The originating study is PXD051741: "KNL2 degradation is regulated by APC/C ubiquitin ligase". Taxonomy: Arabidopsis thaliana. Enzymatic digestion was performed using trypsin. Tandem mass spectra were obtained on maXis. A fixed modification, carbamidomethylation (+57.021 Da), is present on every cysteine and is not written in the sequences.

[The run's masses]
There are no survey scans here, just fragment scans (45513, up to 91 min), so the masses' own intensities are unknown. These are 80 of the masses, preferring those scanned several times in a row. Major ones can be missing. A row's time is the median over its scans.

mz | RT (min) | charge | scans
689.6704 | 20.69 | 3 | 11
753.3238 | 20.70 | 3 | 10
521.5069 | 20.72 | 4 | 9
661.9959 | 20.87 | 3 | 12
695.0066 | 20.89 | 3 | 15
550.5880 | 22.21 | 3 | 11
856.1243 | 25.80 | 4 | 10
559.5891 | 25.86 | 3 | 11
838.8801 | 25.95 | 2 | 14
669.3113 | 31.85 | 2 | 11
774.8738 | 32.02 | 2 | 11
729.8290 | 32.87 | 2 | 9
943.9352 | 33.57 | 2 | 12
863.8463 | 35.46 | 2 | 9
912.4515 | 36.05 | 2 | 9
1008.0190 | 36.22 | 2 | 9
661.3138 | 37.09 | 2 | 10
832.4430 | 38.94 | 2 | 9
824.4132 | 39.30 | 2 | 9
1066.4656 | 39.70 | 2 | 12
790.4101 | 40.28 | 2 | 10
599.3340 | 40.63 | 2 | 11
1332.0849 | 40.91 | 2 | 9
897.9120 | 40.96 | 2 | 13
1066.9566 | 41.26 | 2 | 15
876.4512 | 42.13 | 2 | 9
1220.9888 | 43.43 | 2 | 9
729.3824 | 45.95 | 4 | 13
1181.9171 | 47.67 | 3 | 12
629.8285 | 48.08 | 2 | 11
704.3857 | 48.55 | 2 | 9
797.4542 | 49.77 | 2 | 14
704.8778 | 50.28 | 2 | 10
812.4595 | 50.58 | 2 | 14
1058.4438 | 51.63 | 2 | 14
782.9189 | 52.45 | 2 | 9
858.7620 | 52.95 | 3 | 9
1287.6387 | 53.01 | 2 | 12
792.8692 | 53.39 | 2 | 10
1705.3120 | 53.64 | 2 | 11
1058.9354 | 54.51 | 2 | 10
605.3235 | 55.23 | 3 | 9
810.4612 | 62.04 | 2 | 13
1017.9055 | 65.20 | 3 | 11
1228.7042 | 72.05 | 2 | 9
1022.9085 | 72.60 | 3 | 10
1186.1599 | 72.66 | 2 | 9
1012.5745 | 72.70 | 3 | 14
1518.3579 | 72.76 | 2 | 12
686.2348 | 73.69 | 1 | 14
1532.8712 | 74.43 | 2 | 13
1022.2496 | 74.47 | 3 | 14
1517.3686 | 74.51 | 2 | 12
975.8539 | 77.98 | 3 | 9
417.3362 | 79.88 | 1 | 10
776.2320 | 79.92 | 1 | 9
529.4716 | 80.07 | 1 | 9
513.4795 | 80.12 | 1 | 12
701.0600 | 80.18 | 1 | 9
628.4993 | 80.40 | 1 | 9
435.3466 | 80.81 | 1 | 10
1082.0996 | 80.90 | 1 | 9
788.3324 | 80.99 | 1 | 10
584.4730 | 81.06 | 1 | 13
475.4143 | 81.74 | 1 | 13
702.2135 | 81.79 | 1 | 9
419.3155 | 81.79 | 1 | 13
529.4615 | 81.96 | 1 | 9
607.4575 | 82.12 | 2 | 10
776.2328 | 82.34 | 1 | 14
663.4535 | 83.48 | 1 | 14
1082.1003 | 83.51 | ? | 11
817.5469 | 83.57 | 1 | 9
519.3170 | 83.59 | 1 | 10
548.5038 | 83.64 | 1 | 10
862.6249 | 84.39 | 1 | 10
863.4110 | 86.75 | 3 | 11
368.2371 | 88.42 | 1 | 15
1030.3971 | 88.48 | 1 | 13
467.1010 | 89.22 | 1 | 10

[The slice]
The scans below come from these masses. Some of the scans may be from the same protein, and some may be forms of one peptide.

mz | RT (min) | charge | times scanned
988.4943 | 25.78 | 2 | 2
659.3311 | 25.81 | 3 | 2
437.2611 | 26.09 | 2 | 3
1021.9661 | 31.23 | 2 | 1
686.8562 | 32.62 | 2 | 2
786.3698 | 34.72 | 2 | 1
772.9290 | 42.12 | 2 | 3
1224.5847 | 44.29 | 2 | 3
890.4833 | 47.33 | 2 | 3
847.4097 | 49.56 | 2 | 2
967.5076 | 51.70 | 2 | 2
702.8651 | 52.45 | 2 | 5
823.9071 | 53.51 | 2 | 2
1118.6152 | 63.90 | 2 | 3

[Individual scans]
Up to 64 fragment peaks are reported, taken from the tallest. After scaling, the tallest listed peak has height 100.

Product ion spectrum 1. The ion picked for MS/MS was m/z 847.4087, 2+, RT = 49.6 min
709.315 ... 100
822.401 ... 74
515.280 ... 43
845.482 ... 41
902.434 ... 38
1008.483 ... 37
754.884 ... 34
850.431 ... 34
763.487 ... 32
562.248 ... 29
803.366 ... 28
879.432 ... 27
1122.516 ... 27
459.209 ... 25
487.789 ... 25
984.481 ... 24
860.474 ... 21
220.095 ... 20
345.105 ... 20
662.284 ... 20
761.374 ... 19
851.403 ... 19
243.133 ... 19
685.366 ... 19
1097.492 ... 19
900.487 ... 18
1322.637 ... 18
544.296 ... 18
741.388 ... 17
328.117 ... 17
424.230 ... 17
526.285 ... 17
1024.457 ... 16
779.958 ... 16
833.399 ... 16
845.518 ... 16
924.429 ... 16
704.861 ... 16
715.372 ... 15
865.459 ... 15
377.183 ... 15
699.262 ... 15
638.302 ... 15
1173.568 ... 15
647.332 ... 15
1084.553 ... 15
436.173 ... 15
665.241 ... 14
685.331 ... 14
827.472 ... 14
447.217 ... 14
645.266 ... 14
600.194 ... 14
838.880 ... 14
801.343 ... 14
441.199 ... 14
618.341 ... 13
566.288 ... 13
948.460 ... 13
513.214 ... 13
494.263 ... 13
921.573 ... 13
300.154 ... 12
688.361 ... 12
Proposed peptides:
* IEESINWLFDDGGAK 0.99
Annotation: 447.217: y5, 562.248: y6, 709.315: y7, 822.401: y8, 1008.483: y9, 1122.516: y10, 1322.637: y12, 243.133: b2, 459.209: b4, 441.199: b4-H2O, 345.105: internal DDGG

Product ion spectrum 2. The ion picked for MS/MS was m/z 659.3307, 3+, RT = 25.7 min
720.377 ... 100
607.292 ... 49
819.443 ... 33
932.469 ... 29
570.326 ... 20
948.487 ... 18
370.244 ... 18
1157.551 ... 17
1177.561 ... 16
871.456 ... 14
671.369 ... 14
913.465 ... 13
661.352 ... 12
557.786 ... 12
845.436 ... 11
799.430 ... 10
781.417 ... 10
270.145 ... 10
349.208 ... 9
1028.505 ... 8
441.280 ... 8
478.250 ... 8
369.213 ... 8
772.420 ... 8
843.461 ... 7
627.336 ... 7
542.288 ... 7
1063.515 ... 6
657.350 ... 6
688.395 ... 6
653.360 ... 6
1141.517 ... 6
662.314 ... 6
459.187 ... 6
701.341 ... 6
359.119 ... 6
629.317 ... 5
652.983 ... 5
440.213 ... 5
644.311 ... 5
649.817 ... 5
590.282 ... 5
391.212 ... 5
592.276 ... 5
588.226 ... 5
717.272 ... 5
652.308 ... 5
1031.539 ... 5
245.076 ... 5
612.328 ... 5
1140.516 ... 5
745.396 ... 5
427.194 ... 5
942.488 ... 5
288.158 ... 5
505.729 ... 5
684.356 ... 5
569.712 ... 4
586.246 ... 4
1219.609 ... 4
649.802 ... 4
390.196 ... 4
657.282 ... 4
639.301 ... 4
Proposed peptides:
* KAAVAETQNDEVIEETTK 0.99
Annotation: 349.208: y3, 478.250: y4, 607.292: y5, 720.377: y6, 819.443: y7, 948.487: y8, 1063.515: y9, 1177.561: y10, 370.244: b4, 441.280: b5, 570.326: b6, 671.369: b7, 799.430: b8, 913.465: b9, 1028.505: b10, 1157.551: b11, 644.311: y11-H2O++, 653.360: b7-H2O, 781.417: b8-H2O, 391.212: b8-H2O++, 1140.516: b11-NH3, 245.076: internal DE, 359.119: internal NDE, 1141.517: b11-NH3 isotope

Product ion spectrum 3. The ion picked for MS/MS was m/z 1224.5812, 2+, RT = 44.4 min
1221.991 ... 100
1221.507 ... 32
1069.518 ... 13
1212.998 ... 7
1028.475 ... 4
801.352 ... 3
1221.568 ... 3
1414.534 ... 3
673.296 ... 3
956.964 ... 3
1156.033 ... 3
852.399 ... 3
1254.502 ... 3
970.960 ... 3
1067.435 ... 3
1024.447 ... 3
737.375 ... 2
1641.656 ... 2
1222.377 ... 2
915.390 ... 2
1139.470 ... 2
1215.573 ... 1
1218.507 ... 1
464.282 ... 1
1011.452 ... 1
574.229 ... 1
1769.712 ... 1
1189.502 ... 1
Proposed peptides:
* FYPQPSPDTPDVSGVQSPFINR 0.60
* something else 0.40
Annotation: 956.964: y18++, 1069.518: y20++, 915.390: b8-NH3, 1215.573: precursor-H2O++

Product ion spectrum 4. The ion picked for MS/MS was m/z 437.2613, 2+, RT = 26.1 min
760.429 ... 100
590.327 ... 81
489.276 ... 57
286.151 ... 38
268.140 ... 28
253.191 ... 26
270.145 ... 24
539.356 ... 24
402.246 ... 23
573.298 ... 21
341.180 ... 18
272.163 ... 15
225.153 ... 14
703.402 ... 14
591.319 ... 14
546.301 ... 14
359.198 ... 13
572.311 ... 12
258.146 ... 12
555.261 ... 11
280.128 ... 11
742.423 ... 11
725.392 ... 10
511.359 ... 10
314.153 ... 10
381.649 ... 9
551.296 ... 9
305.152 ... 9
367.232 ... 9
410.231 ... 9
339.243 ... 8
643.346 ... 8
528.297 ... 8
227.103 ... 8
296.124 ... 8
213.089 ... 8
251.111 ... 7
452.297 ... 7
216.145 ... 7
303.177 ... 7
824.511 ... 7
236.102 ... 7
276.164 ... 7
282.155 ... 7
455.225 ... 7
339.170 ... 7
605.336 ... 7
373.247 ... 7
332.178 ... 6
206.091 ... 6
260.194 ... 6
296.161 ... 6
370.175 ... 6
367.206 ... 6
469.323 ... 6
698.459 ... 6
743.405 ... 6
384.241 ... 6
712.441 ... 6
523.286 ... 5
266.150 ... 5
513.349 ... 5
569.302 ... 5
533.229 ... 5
Proposed peptides:
* IGITSVQR 0.98
Annotation: 303.177: y2, 402.246: y3, 489.276: y4, 590.327: y5, 703.402: y6, 760.429: y7, 286.151: y2-NH3, 572.311: y5-H2O, 573.298: y5-NH3, 742.423: y7-H2O, 743.405: y7-NH3, 367.232: b4-H2O

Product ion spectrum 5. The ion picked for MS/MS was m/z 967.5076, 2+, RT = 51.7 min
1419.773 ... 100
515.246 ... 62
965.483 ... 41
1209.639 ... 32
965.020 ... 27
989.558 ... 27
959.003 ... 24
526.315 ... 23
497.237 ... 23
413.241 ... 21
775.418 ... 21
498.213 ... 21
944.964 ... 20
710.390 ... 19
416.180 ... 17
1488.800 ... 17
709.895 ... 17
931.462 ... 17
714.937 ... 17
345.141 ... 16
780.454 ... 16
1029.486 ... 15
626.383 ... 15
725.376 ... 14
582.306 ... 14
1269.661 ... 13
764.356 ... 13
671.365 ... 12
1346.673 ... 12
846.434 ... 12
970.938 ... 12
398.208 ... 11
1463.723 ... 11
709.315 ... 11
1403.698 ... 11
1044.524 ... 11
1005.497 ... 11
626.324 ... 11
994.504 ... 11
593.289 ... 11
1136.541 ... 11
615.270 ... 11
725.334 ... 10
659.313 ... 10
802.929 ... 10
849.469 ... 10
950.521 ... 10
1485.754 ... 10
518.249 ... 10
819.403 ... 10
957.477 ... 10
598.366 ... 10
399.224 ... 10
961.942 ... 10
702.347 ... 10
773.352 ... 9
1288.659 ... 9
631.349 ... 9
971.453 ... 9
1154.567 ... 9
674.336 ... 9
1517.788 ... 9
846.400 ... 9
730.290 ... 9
Proposed peptides:
* VTENAPLGYTIETIIDGK 0.90
Annotation: 775.418: y7, 989.558: y9, 1209.639: y11, 1419.773: y13, 710.390: y13++, 802.929: y15++, 515.246: b5, 725.376: b7, 497.237: b5-H2O, 498.213: b5-NH3, 1029.486: b10-NH3, 1485.754: b14-NH3, 959.003: precursor-NH3++, 345.141: internal TEN, 399.224: internal IIDG, 416.180: internal TENA

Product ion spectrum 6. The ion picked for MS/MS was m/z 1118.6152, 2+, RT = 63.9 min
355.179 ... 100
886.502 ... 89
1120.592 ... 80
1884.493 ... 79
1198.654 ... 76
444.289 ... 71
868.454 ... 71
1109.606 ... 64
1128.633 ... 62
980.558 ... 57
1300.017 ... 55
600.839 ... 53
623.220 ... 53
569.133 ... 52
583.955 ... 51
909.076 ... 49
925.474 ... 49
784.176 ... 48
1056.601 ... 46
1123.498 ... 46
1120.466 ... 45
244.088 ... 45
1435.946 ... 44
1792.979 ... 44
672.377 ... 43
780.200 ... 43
Proposed peptides: none found

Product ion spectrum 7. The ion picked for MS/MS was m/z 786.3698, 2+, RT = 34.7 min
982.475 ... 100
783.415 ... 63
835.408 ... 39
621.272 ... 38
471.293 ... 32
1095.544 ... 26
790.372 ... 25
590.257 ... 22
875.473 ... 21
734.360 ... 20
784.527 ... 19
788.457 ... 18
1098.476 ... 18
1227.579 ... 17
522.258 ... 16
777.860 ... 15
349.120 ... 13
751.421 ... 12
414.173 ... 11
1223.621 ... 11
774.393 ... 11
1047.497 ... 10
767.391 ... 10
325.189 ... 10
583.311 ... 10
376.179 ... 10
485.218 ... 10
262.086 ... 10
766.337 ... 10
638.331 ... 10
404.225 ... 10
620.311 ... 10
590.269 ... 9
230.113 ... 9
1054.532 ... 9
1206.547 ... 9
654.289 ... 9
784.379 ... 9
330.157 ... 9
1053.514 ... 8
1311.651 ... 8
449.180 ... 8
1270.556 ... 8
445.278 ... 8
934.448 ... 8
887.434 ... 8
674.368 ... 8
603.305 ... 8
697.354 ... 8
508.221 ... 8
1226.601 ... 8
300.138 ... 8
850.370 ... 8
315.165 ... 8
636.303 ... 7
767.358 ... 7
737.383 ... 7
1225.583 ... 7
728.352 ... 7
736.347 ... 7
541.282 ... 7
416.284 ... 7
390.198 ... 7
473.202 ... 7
Proposed peptides:
* M[+15.9949]NSQIFTLGCTQR 0.99
Annotation: 404.225: y3, 621.272: y5, 734.360: y6, 835.408: y7, 982.475: y8, 1095.544: y9, 1223.621: y10, 262.086: b2, 349.120: b3, 590.257: b5, 603.305: y10-H2O++, 934.448: b8-NH3, 777.860: precursor-NH3++

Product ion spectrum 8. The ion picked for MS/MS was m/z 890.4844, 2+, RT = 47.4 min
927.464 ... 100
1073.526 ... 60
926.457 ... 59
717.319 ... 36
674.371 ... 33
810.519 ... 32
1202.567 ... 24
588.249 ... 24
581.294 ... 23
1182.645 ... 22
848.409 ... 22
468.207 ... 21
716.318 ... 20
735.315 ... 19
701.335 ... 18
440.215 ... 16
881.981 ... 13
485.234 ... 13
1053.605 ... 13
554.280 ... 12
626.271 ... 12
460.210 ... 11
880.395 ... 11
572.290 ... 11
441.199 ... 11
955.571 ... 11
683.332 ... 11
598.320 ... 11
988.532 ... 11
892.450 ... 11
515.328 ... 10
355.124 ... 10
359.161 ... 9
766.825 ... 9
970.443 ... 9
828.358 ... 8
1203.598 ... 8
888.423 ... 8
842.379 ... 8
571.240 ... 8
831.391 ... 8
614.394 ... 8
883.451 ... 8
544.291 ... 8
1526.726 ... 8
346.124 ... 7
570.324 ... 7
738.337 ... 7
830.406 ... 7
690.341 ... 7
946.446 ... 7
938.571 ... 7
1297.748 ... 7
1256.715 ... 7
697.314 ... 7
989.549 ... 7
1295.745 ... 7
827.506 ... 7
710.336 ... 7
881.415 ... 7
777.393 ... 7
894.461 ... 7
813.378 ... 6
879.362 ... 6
Proposed peptides:
* QENLIEDQPVVNLLR 0.99
Annotation: 515.328: y4, 614.394: y5, 810.519: y7, 938.571: y8, 1053.605: y9, 1182.645: y10, 1295.745: y11, 485.234: b4, 598.320: b5, 842.379: b7, 970.443: b8, 355.124: b3-NH3, 468.207: b4-NH3, 581.294: b5-NH3, 710.336: b6-NH3, 570.324: a5, 881.981: precursor-NH3++, 440.215: internal DQPV

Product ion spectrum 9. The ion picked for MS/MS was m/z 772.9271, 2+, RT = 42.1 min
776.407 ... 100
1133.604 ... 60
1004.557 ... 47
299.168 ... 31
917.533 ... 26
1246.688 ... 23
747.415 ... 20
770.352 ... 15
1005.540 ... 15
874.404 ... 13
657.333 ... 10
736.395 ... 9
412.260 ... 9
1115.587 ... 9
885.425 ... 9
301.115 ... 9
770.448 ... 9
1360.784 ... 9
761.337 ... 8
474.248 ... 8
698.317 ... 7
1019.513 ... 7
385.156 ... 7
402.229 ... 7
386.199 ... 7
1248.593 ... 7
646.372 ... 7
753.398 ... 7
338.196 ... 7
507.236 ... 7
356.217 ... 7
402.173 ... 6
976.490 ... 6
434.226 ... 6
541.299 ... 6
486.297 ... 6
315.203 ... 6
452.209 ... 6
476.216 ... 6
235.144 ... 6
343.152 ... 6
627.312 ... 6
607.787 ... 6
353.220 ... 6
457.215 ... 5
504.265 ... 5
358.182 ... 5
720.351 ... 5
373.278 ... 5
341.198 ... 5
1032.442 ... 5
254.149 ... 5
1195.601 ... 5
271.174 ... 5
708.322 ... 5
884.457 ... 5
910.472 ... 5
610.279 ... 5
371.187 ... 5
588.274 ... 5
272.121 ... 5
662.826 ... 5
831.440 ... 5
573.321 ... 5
Proposed peptides:
* GQLIESGITSADILK 0.99
Annotation: 373.278: y3, 646.372: y6, 747.415: y7, 917.533: y9, 1004.557: y10, 1133.604: y11, 1246.688: y12, 299.168: b3, 412.260: b4, 541.299: b5, 1115.587: y11-H2O, 271.174: a3, 356.217: internal LIE

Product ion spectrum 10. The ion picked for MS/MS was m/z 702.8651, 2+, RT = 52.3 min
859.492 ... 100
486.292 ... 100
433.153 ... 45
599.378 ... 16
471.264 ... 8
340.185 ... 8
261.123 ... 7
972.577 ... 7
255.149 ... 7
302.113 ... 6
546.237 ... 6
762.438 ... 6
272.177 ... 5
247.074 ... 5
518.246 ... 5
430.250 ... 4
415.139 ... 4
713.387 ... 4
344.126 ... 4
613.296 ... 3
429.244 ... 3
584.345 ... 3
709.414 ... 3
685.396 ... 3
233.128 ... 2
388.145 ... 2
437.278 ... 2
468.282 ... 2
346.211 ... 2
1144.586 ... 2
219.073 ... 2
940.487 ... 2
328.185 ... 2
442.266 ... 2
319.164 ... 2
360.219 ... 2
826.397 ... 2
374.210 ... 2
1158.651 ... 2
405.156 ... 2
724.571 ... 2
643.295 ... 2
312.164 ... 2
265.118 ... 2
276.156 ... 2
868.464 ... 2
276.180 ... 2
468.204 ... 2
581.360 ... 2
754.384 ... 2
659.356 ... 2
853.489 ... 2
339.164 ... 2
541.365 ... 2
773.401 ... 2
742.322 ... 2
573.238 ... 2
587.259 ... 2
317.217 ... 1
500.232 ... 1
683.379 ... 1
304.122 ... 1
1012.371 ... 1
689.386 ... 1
Proposed peptides:
* MDWLPYIPIEK 0.99
Annotation: 276.156: y2, 486.292: y4, 599.378: y5, 762.438: y6, 859.492: y7, 430.250: y7++, 972.577: y8, 1158.651: y9, 247.074: b2, 433.153: b3, 546.237: b4, 643.295: b5, 468.282: y4-H2O, 581.360: y5-H2O, 415.139: b3-H2O, 405.156: a3, 518.246: a4, 233.128: internal PY-CO, 261.123: internal PY, 302.113: internal DW, 340.185: internal PIE, 374.210: internal LPY, 584.345: internal PYIPI, 713.387: internal PYIPIE

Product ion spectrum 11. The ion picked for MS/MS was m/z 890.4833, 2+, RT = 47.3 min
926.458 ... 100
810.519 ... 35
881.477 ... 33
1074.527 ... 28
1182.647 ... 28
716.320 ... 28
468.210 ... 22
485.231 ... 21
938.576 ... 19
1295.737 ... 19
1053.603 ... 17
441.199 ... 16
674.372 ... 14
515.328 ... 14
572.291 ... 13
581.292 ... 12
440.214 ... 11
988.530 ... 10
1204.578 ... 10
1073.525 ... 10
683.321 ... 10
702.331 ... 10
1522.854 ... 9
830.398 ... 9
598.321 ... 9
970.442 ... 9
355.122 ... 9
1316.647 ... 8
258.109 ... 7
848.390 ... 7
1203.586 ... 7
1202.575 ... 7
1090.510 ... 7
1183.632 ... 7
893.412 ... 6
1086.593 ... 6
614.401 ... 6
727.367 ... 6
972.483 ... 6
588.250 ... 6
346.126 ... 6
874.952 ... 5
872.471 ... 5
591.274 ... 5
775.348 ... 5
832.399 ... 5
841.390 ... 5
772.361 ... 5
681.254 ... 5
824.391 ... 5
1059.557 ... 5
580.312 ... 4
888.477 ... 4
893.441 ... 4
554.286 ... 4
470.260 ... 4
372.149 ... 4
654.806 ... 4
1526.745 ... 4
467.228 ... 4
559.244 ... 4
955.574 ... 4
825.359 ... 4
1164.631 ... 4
The same precursor as scan 8 and at about the same time. Shared peaks include scan 8's b8, y4, y5, y7, y8, y9, y10 and y11.
Proposed peptides:
* QENLIEDQPVVNLLR 0.99
Annotation: 515.328: y4, 614.401: y5, 810.519: y7, 938.576: y8, 1053.603: y9, 1182.647: y10, 1295.737: y11, 1522.854: y13, 258.109: b2, 372.149: b3, 485.231: b4, 598.321: b5, 727.367: b6, 970.442: b8, 1164.631: y10-H2O, 355.122: b3-NH3, 467.228: b4-H2O, 468.210: b4-NH3, 580.312: b5-H2O, 581.292: b5-NH3, 824.391: b7-H2O, 825.359: b7-NH3, 881.477: precursor-H2O++, 440.214: internal DQPV, 470.260: internal ENLI

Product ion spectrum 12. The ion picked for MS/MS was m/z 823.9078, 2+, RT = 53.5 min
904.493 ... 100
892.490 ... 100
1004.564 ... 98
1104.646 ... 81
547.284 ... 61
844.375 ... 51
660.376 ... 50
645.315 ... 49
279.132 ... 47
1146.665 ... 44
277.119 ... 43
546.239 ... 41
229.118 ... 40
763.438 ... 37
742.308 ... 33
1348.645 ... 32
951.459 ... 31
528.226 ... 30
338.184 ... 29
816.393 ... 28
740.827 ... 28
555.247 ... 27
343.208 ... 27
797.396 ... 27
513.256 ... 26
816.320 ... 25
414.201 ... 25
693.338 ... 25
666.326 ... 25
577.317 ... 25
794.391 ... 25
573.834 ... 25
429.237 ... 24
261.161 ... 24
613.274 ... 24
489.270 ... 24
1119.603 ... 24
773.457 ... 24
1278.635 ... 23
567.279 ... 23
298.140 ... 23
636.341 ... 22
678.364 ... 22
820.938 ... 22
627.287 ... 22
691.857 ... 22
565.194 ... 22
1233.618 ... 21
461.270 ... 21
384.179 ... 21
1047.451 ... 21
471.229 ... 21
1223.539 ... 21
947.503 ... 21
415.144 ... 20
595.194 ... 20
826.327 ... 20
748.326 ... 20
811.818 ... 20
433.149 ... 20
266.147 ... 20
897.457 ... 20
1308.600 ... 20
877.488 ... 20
Proposed peptides:
* LANDDDVMLLDWVK 0.90
Annotation: 547.284: y4, 660.376: y5, 773.457: y6, 904.493: y7, 1233.618: y10, 1348.645: y11, 414.201: b4, 666.326: y11-NH3++

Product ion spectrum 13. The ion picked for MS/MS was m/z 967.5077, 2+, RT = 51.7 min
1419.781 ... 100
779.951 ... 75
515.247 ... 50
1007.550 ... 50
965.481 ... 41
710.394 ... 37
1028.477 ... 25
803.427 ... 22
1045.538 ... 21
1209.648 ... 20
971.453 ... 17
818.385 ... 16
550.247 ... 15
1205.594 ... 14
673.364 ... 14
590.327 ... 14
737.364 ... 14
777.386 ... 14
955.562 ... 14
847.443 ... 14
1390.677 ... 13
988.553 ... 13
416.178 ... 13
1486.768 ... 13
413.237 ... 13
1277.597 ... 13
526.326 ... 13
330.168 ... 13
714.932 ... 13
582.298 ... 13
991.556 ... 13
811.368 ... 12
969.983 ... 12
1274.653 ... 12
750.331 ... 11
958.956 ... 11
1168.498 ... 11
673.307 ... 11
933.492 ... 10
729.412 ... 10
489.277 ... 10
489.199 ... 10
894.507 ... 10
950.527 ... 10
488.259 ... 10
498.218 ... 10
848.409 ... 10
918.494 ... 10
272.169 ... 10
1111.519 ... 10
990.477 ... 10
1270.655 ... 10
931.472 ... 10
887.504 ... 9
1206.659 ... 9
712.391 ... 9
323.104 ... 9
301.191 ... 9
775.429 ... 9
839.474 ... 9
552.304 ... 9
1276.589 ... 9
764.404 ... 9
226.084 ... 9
The same precursor as scan 5 and at about the same time. Recurring here: that scan's b5, y7, y11, y13 and y13++.
Proposed peptides:
* VTENAPLGYTIETIIDGK 0.60
* something else 0.40
Annotation: 775.429: y7, 1209.648: y11, 1419.781: y13, 710.394: y13++, 330.168: b3, 515.247: b5, 498.218: b5-NH3, 764.404: b8-H2O, 1270.655: b12-H2O, 416.178: internal TENA

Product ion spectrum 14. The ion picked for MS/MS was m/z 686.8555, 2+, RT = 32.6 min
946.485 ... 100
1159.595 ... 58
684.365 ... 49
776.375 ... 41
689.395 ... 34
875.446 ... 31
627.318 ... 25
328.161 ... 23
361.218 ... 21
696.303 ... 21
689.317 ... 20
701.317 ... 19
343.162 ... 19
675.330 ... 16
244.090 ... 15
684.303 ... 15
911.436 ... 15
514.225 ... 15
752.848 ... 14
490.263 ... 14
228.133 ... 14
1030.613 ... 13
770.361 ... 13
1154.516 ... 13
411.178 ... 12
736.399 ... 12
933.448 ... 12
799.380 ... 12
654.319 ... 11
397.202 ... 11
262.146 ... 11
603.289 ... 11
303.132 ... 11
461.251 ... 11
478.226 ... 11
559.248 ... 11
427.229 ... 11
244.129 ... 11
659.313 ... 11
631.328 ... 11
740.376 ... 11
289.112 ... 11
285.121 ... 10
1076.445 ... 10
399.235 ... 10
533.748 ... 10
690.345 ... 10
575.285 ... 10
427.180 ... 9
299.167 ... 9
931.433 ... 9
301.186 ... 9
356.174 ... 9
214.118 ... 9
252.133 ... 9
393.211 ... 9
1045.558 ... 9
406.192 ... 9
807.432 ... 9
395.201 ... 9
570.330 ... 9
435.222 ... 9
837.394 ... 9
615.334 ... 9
Proposed peptides:
* NVNVAVTEEELR 0.99
Annotation: 675.330: y5, 776.375: y6, 875.446: y7, 946.485: y8, 1045.558: y9, 1159.595: y10, 214.118: b2, 328.161: b3, 427.229: b4, 399.235: y3-H2O

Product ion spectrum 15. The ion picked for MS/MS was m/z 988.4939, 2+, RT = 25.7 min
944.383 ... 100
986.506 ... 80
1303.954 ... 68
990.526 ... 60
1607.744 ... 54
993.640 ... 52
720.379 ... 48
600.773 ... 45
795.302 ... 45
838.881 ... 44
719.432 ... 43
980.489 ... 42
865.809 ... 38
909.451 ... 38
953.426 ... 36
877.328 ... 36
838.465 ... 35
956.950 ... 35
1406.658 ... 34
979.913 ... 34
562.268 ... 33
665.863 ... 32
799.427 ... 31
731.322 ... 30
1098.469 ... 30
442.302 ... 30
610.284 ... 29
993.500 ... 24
Proposed peptides:
* KAAVAETQNDEVIEETTK 0.60
* something else 0.40
Annotation: 720.379: y6, 1406.658: y12, 799.427: b8

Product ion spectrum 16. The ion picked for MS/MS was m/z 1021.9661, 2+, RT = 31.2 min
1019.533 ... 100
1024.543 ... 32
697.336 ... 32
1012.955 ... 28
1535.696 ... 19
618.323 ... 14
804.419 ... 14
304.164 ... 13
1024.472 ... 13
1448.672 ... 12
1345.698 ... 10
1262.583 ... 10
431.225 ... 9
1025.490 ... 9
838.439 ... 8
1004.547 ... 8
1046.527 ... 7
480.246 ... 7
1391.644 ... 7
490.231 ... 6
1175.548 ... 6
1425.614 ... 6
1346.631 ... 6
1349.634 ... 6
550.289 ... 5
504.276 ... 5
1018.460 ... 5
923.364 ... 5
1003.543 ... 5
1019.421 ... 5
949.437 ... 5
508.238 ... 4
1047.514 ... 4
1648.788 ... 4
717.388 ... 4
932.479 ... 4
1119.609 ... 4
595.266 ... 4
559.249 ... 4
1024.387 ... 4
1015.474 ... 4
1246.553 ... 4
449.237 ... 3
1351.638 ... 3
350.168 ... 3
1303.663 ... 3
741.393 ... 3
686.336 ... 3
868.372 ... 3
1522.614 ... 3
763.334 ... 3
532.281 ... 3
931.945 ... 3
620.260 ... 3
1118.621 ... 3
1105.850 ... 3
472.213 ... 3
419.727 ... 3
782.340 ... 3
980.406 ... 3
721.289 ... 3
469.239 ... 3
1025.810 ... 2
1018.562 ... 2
Proposed peptides:
* GSSYISGESENQSVNSLER 0.99
Annotation: 304.164: y2, 504.276: y4, 618.323: y5, 717.388: y6, 804.419: y7, 932.479: y8, 1046.527: y9, 1175.548: y10, 1262.583: y11, 1391.644: y12, 1448.672: y13, 1535.696: y14, 1648.788: y15, 508.238: b5, 595.266: b6, 868.372: b9, 1425.614: b14, 490.231: b5-H2O, 763.334: b8-H2O, 1522.614: b15-NH3, 480.246: a5, 1012.955: precursor-H2O++

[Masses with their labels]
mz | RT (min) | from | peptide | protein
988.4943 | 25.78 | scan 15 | KAAVAETQNDEVIEETTK (uncertain) | HIT4, if the peptide is right
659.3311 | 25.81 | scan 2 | KAAVAETQNDEVIEETTK | HIT4
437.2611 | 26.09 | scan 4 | IGITSVQR | HIT4
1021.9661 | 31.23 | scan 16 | GSSYISGESENQSVNSLER | hypothetical protein (A0A178U7T2)
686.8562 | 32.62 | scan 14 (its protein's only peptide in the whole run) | NVNVAVTEEELR | PAB7 (rests on one peptide)
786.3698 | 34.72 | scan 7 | M[+15.9949]NSQIFTLGCTQR | HIT4
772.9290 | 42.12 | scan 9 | GQLIESGITSADILK | EIF(ISO)4G1
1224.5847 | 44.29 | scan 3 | FYPQPSPDTPDVSGVQSPFINR (uncertain) | HIT4, if the peptide is right
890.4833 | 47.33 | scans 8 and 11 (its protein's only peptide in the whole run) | QENLIEDQPVVNLLR | MDN1 (rests on one peptide)
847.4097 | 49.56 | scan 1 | IEESINWLFDDGGAK | hypothetical protein (A0A178U7T2)
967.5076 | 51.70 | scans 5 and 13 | VTENAPLGYTIETIIDGK | hypothetical protein (A0A7G2E4H6)
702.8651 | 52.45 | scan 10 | MDWLPYIPIEK | HIT4
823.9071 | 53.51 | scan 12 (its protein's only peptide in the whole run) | LANDDDVMLLDWVK | SERK1 (or a close relative) (rests on one peptide)
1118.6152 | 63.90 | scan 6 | unlabelled | -

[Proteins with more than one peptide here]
- Scans 1 and 16: 2 peptides of hypothetical protein (At5g12120, A0A178U7T2). These scans cover residues 182-196 and 318-336 of its 619 residues.
- Scans 2, 4, 7 and 10: 4 peptides of Protein HEAT INTOLERANT 4 (HIT4, A2RVJ8). These scans cover residues 16-33, 230-237, 250-260 and 268-280 of its 434 residues. Scans 3 and 15 may belong here too.